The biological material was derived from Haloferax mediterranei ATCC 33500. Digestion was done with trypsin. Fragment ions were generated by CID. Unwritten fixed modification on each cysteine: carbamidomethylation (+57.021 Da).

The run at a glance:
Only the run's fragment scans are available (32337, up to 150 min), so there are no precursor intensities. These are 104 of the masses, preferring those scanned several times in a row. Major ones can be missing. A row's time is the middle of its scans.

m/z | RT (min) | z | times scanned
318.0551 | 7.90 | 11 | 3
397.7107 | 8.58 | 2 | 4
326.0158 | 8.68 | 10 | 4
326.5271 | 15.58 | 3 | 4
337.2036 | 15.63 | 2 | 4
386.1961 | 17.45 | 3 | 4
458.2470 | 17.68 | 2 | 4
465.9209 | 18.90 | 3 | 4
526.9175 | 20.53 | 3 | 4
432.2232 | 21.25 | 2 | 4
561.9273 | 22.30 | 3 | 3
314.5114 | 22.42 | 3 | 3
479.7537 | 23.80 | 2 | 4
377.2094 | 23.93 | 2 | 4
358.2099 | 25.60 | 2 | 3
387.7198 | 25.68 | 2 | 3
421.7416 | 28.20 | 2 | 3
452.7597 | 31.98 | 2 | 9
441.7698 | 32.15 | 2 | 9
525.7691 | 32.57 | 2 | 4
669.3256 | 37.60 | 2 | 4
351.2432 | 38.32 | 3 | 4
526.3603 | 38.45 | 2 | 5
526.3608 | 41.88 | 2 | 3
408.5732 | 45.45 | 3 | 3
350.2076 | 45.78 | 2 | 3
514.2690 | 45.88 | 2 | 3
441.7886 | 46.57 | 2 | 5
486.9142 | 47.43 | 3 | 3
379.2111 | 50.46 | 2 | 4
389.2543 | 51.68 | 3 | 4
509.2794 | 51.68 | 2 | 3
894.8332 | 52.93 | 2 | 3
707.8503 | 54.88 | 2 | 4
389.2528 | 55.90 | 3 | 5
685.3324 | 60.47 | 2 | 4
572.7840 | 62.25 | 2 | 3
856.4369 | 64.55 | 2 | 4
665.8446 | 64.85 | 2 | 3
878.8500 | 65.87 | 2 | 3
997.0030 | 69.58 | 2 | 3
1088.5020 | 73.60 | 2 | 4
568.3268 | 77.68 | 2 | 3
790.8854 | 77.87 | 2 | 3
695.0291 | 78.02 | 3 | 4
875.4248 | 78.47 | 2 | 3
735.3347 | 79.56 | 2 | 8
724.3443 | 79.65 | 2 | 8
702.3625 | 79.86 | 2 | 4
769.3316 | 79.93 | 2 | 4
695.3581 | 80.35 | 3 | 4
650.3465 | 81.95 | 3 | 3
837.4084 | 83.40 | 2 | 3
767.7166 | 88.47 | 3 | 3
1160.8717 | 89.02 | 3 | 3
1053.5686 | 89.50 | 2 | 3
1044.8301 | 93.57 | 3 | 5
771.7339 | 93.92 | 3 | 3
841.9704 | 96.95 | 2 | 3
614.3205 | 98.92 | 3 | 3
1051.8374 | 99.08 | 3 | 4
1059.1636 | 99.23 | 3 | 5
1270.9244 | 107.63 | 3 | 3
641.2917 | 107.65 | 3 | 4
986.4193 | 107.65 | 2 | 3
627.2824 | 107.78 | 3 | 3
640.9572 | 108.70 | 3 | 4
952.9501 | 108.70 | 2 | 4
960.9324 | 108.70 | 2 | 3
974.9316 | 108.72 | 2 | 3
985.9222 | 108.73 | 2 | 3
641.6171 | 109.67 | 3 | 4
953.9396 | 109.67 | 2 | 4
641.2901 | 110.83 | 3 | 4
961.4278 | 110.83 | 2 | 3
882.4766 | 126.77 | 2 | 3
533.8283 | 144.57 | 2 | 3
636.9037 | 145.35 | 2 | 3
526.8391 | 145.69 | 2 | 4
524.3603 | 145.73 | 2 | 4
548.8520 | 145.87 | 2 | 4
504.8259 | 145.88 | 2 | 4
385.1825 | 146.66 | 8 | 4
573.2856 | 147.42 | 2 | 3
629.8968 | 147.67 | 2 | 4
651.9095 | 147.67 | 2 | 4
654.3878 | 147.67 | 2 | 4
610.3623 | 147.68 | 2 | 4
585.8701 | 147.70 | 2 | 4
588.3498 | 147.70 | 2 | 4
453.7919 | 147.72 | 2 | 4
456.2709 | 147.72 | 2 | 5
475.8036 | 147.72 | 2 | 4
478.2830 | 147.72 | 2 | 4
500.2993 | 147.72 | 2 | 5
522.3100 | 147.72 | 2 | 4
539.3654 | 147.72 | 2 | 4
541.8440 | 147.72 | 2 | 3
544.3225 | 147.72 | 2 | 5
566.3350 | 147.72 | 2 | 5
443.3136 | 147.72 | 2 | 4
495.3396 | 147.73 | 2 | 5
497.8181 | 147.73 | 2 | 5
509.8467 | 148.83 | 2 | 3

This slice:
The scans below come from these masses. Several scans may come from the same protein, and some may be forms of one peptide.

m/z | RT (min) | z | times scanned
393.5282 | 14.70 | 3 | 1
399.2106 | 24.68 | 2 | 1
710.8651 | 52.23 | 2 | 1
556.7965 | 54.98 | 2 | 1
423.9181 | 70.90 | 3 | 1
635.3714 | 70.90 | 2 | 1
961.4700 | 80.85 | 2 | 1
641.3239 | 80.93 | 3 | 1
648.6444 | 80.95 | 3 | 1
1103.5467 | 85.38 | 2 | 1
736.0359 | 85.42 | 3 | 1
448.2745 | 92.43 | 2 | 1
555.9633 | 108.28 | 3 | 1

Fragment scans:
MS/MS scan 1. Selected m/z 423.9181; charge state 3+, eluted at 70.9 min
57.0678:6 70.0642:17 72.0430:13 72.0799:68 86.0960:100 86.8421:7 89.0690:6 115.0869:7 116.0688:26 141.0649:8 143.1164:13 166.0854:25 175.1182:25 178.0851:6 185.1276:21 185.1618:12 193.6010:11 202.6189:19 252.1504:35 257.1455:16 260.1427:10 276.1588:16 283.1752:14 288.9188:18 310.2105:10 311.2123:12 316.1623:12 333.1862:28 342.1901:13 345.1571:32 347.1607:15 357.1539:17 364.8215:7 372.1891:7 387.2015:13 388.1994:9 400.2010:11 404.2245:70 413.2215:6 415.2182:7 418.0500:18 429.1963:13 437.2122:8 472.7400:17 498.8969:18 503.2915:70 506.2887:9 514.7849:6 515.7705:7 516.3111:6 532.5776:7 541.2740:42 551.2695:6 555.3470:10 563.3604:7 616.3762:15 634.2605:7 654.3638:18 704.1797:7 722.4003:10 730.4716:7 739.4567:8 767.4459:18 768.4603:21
Proposed sequence: IACPVLLVAGTR [0.99]
Protein: Hydrolase (HFX_2561, I3R7N2)
Fragment matches:
- Imm-L/I, 86.10
- y4, 404.22
- y5, 503.29
- Imm-V, 72.08
- b5, 541.27
- y5^2+, 252.15
- b3, 345.16
- y3, 333.19
- y1, 175.12
- b2, 185.13
- y4^2+, 202.62
- b7, 767.45
- b6, 654.36
- Imm-P, 70.06
- y6, 616.38
- y4-NH3, 387.20
- y3-NH3, 316.16
- int PVL, 310.21

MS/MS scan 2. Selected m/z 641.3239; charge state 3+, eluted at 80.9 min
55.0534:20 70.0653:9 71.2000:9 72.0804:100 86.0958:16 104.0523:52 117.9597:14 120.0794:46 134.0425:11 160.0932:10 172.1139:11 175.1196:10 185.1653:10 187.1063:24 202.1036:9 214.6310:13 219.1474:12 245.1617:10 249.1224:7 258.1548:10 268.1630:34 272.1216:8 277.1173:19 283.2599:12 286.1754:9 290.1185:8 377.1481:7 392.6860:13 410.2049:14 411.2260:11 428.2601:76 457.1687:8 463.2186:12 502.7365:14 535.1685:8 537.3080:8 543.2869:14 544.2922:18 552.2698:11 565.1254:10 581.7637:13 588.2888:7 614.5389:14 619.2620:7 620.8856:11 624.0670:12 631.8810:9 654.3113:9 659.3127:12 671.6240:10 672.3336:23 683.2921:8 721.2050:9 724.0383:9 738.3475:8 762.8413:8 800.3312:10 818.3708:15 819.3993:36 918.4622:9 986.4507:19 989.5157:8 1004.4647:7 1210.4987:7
Proposed sequence: VSVLGDGSSMAVFEDPGVR [0.90]
Protein: Hydrolase (HFX_2561, I3R7N2)
Fragment matches:
- Imm-V, 72.08
- y4, 428.26
- Imm-M, 104.05
- Imm-F, 120.08
- y7, 819.40
- b3-H2O, 268.16
- b2, 187.11
- y6, 672.33
- b11-H2O, 986.45
- int FE, 277.12
- Imm-L/I, 86.10
- y5, 543.29
- y7^2+, 410.20
- y4^2+, 214.63
- y10-NH3^2+, 552.27
- y1, 175.12
- y6-H2O, 654.31
- b3, 286.18
- Imm-P, 70.07
- y8, 918.46
- int SMA, 290.12
- y9, 989.52
- b11, 1004.46
- int FE-CO, 249.12
- int SSMA, 377.15

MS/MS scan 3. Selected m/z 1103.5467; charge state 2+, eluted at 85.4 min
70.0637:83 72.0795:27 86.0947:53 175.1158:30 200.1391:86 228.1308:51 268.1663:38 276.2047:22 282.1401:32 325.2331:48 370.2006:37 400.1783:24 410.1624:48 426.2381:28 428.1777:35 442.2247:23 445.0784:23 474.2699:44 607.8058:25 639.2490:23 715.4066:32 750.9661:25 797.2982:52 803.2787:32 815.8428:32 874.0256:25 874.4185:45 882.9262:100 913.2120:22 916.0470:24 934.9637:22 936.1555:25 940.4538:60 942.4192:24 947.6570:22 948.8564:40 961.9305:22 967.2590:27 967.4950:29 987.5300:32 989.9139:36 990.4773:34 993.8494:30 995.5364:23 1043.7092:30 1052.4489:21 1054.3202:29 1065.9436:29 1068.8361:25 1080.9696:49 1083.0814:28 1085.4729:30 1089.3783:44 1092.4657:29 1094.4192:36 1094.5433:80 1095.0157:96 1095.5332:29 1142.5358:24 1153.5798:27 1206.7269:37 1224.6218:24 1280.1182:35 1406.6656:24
Proposed sequence: NLVDPDSQIADWHAAVEGLR [0.90]
Protein: Hydrolase (HFX_2561, I3R7N2)
Fragment matches:
- y16^2+, 882.93
- prec-NH3^2+, 1095.02
- a2, 200.14
- Imm-P, 70.06
- prec-H2O^2+, 1094.54
- y17^2+, 940.45
- Imm-L/I, 86.09
- b2, 228.13
- y16-NH3^2+, 874.42
- y4, 474.27
- int PDSQ, 428.18
- y7, 715.41
- y1, 175.12
- y10, 1153.58
- Imm-V, 72.08
- y11, 1224.62
- b4, 442.22

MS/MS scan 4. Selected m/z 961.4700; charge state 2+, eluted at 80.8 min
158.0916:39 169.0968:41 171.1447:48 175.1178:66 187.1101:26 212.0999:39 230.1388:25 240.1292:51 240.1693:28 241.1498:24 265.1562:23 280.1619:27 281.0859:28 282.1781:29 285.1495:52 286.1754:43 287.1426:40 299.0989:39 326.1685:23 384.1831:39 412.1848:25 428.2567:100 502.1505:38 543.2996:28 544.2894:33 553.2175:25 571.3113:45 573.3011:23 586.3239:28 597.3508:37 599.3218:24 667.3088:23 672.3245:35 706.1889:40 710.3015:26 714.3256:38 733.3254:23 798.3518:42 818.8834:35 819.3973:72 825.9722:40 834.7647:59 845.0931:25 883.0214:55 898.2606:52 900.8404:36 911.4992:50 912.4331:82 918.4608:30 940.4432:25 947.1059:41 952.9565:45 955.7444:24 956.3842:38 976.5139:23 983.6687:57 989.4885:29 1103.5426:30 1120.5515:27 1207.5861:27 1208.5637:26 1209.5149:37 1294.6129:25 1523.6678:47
The same neutral mass as scan 2, in a different charge state and at about the same time. Shared peaks include scan 2's b2, b3, y1, y4, y6, y7 and y8.
Proposed sequence: VSVLGDGSSMAVFEDPGVR [0.99]
Protein: Hydrolase (HFX_2561, I3R7N2)
Fragment matches:
- y4, 428.26
- y7, 819.40
- y1, 175.12
- y15, 1523.67
- b6, 571.31
- prec-NH3^2+, 952.96
- b3, 286.18
- b2-H2O, 169.10
- y1-NH3, 158.09
- y16^2+, 818.88
- y6, 672.32
- b12, 1103.54
- y8, 918.46
- y9, 989.49
- y11, 1207.59
- y10, 1120.55
- b2, 187.11
- y12, 1294.61
- y13-H2O^2+, 667.31

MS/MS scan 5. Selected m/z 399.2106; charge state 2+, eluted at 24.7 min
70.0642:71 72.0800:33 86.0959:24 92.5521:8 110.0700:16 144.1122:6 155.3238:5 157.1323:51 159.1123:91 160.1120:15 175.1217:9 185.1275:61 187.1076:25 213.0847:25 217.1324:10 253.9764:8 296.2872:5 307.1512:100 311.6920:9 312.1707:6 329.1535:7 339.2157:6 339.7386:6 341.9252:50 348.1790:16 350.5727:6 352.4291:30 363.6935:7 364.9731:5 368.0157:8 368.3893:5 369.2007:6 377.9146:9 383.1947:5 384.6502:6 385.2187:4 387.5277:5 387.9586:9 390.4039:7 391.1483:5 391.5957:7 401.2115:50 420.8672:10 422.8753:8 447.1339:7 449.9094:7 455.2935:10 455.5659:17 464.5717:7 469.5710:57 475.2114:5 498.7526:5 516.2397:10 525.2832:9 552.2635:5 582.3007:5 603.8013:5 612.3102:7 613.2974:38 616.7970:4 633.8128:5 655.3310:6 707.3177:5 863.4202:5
Proposed sequence: ALPDPER [0.95]
Protein: Hydrolase (HFX_2561, I3R7N2)
Fragment matches:
- y5^2+, 307.15
- Imm-P, 70.06
- b2, 185.13
- a2, 157.13
- y3, 401.21
- y5, 613.30
- Imm-L/I, 86.10
- y4, 516.24
- y1, 175.12
- y6^2+, 363.69

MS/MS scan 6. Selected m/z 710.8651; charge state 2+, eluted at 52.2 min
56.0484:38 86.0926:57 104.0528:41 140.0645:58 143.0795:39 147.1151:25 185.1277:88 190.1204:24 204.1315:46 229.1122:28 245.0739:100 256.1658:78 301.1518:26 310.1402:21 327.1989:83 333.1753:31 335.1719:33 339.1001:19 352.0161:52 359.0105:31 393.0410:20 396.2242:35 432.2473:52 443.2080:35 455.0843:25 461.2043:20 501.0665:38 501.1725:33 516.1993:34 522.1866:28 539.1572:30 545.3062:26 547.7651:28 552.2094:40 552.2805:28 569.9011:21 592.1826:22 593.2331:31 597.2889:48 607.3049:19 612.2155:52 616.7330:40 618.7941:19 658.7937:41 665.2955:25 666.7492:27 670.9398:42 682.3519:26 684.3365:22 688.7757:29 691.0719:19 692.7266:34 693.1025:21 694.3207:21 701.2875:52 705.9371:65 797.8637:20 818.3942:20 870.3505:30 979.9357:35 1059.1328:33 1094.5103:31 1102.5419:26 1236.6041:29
Proposed sequence: unknown

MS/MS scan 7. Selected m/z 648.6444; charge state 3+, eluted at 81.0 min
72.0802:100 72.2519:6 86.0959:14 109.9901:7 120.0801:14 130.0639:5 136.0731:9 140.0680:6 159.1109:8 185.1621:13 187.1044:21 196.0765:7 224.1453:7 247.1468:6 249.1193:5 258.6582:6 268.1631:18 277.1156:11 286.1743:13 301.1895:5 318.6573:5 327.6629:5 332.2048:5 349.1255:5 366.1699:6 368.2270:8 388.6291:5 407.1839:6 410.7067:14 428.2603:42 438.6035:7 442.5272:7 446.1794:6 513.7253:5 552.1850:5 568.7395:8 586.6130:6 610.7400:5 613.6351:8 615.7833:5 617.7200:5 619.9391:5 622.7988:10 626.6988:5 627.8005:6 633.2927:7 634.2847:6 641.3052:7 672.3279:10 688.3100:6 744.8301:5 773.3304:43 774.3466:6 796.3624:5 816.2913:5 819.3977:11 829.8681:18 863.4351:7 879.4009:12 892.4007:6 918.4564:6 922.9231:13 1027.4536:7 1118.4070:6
Relative to scan 2, the neutral mass is about 21.96 Da heavier. Recurring here: scan 2's b2, b3, y4, y6, y7 and y8.
Proposed sequence: VSVLGDGSSMAVFEDPGVR with a sodium ion in place of a proton (+21.982 Da); the site is not settled [0.90]
Protein: Hydrolase (HFX_2561, I3R7N2)
Fragment matches:
- Imm-V, 72.08
- y15^2+, 773.33
- y4, 428.26
- b2, 187.10
- y16^2+, 829.87
- b3-H2O, 268.16
- Imm-F, 120.08
- Imm-L/I, 86.10
- b3, 286.17
- y18^2+, 922.92
- y17^2+, 879.40
- y7, 819.40
- int FE, 277.12
- y6, 672.33
- a2, 159.11
- y8, 918.46
- y6-H2O^2+, 327.66
- y14^2+, 744.83

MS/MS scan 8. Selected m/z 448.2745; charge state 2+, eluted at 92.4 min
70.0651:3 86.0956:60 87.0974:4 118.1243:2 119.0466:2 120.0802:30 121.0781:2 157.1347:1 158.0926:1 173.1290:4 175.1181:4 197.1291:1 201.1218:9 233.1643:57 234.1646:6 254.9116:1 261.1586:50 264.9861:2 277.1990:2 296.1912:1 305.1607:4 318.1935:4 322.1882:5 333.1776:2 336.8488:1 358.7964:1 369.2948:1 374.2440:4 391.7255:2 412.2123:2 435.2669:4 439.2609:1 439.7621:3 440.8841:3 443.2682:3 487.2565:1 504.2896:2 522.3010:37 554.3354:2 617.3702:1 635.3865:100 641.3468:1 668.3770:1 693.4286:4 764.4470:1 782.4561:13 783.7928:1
Proposed sequence: LFLSLFR [0.99]
Protein: Hydrolase (HFX_2561, I3R7N2)
Fragment matches:
- y5, 635.39
- Imm-L/I, 86.10
- a2, 233.16
- b2, 261.16
- y4, 522.30
- Imm-F, 120.08
- y6, 782.46
- int LS, 201.12
- y2, 322.19
- y2-NH3, 305.16
- y5^2+, 318.19
- int LS-CO, 173.13
- b3, 374.24
- y3, 435.27
- y1, 175.12
- Imm-L/I M+1, 87.10
- b4-H2O, 443.27
- prec-NH3^2+, 439.76
- y6^2+, 391.73
- y4-H2O, 504.29
- prec-H2O^2+, 439.26
- y6-H2O, 764.45
- y5-H2O, 617.37
- y1-NH3, 158.09

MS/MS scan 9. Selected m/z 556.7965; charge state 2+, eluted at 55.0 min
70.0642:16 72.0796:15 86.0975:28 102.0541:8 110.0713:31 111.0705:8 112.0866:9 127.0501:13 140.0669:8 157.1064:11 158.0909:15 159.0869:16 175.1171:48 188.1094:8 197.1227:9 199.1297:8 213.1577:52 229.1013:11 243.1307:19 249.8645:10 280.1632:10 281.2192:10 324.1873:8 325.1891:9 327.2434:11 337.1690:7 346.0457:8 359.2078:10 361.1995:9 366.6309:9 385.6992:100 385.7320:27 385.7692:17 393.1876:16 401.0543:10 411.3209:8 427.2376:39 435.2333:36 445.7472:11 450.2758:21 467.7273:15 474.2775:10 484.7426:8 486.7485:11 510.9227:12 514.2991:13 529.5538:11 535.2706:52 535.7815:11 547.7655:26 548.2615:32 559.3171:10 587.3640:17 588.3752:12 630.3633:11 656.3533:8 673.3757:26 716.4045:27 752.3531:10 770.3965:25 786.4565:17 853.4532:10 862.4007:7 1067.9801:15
Proposed sequence: ELVPPGSAWR with an M+1 precursor [0.90]
Protein: Hydrolase (HFX_2561, I3R7N2)
Fragment matches:
- y7^2+, 385.70
- y1, 175.12
- y8^2+, 435.23
- Imm-L/I, 86.10
- y7, 770.40
- b2, 243.13
- Imm-P, 70.06
- Imm-V, 72.08
- y1-NH3, 158.09
- y1-H2O, 157.11
- Imm-R-NH3, 112.09
- y2, 361.20
- b3-H2O, 324.19
- a1, 102.05
- y6^2+, 337.17

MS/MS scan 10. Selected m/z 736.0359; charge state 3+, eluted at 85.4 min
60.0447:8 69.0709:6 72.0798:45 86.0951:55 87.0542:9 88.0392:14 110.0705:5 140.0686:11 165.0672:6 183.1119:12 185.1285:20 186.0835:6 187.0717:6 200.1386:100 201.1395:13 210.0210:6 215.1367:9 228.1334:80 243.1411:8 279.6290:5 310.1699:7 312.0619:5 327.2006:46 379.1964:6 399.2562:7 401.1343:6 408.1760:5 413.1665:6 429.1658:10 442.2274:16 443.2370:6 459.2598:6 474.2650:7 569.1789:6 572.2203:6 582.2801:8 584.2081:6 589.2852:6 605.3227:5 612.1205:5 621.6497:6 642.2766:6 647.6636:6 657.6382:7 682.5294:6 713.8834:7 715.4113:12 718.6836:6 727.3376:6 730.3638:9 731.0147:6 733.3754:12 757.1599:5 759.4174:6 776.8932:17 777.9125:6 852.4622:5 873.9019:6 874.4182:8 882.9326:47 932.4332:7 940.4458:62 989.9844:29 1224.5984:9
Same neutral mass as scan 3, in a different charge state and at about the same time. Shared peaks include scan 3's b2, b4, y4, y7, y11, y16^2+ and y17^2+.
Proposed sequence: NLVDPDSQIADWHAAVEGLR [0.90]
Protein: Hydrolase (HFX_2561, I3R7N2)
Fragment matches:
- a2, 200.14
- b2, 228.13
- y17^2+, 940.45
- Imm-L/I, 86.10
- y16^2+, 882.93
- b3, 327.20
- Imm-V, 72.08
- y18^2+, 989.98
- int IA, 185.13
- y14^2+, 776.89
- b4, 442.23
- Imm-D, 88.04
- a2 M+1, 201.14
- y13^2+, 733.38
- y7, 715.41
- y11, 1224.60
- a1, 87.05
- y16-NH3^2+, 874.42
- Imm-S, 60.04
- y4, 474.27
- int AD, 187.07
- y8, 852.46
- Imm-H, 110.07

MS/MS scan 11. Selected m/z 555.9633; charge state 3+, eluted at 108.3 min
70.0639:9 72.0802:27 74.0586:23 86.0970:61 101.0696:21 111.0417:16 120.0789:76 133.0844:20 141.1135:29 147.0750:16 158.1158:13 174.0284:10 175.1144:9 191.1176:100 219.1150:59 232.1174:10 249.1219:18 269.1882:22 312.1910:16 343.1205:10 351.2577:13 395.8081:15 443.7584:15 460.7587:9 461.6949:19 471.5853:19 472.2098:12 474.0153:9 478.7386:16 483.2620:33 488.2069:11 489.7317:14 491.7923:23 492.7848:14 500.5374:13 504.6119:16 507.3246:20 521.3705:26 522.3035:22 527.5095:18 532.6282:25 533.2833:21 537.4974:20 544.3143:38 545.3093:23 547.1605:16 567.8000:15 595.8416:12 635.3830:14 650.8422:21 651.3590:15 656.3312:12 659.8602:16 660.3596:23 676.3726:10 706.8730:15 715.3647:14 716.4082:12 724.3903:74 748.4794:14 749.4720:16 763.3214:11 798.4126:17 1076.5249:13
Proposed sequence: AFEQTFGHLLSFLR [0.99]
Protein: Hydrolase (HFX_2561, I3R7N2)
Fragment matches:
- a2, 191.12
- Imm-F, 120.08
- y12^2+, 724.39
- Imm-L/I, 86.10
- b2, 219.12
- y12^3+, 483.26
- y9^2+, 545.31
- y11^2+ M+1, 660.36
- y4, 522.30
- Imm-Q, 101.07
- y11^2+, 659.86
- y11-NH3^2+, 651.36
- y6, 748.48
- y5, 635.38
- y10^2+, 595.84

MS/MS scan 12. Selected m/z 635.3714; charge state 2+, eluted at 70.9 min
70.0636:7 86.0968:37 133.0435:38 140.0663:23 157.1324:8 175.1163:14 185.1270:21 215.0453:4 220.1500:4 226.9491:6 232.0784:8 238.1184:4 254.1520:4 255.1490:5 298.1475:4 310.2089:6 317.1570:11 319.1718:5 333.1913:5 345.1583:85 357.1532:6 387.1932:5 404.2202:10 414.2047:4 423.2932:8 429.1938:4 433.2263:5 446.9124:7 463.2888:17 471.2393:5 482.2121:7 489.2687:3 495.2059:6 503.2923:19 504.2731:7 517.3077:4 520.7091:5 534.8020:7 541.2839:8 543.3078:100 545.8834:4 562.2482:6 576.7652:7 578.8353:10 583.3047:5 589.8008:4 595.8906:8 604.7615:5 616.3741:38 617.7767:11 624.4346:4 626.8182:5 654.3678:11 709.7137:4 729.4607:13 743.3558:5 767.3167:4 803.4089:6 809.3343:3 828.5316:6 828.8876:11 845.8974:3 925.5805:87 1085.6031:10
The same neutral mass as scan 1, in a different charge state and at about the same time. Recurring here: that scan's b3, b5, b6, y1, y3, y4, y5 and y6.
Proposed sequence: IACPVLLVAGTR [0.99]
Protein: Hydrolase (HFX_2561, I3R7N2)
Fragment matches:
- y10^2+, 543.31
- y9, 925.58
- b3, 345.16
- Imm-C(cam), 133.04
- y6, 616.37
- Imm-L/I, 86.10
- b2, 185.13
- y5, 503.29
- y9^2+, 463.29
- y1, 175.12
- y7, 729.46
- b6, 654.37
- y4, 404.22
- y11^2+, 578.84
- y10, 1085.60
- a2, 157.13
- int PVLL, 423.29
- b5, 541.28
- Imm-P, 70.06
- y10-NH3^2+, 534.80
- int PVL, 310.21
- y8, 828.53
- y4-NH3, 387.19
- y3, 333.19

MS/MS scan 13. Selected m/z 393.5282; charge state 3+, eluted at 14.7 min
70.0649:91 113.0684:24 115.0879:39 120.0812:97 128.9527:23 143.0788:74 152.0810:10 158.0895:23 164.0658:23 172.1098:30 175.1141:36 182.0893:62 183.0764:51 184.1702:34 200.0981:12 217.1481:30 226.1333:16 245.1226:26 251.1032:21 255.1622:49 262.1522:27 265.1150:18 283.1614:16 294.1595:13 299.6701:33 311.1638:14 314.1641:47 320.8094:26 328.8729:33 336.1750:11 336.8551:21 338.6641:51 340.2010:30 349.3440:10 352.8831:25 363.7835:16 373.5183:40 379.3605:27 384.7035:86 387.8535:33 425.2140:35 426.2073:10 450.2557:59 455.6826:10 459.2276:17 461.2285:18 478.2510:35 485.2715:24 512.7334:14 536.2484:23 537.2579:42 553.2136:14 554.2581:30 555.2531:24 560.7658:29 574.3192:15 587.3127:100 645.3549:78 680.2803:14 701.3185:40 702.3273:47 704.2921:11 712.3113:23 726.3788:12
Proposed sequence: RPSHFEYSR [0.99]
Protein: Hydrolase (HFX_2561, I3R7N2)
Fragment matches:
- Imm-F, 120.08
- Imm-P, 70.06
- a4, 450.26
- y5, 701.32
- y3, 425.21
- b4, 478.25
- prec-NH3^3+, 387.85
- y4, 554.26
- y2, 262.15
- y2-NH3, 245.12
- y1-NH3, 158.09
- y4-H2O, 536.25
- b4-NH3, 461.23

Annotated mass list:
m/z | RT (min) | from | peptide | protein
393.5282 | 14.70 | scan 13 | RPSHFEYSR | Hydrolase (I3R7N2)
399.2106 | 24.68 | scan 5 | ALPDPER | Hydrolase (I3R7N2)
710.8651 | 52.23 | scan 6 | unknown | -
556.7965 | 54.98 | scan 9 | ELVPPGSAWR with an M+1 precursor | Hydrolase (I3R7N2)
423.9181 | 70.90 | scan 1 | IACPVLLVAGTR | Hydrolase (I3R7N2)
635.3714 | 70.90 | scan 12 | IACPVLLVAGTR | Hydrolase (I3R7N2)
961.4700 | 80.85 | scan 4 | VSVLGDGSSMAVFEDPGVR | Hydrolase (I3R7N2)
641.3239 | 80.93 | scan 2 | VSVLGDGSSMAVFEDPGVR | Hydrolase (I3R7N2)
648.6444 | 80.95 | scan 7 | VSVLGDGSSMAVFEDPGVR, carrying a sodium ion in place of a proton (+21.982 Da) at an undetermined site | Hydrolase (I3R7N2)
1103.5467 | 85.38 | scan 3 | NLVDPDSQIADWHAAVEGLR | Hydrolase (I3R7N2)
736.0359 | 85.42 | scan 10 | NLVDPDSQIADWHAAVEGLR | Hydrolase (I3R7N2)
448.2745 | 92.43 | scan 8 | LFLSLFR | Hydrolase (I3R7N2)
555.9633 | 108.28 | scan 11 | AFEQTFGHLLSFLR | Hydrolase (I3R7N2)

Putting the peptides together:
- Scans 1, 2, 3, 4, 5, 7, 8, 9, 10, 11, 12 and 13: 8 peptides of Hydrolase (HFX_2561, I3R7N2). These scans cover residues 18-26, 99-118, 196-214, 219-228, 235-241, 244-262 and 297-310 of its 313 residues.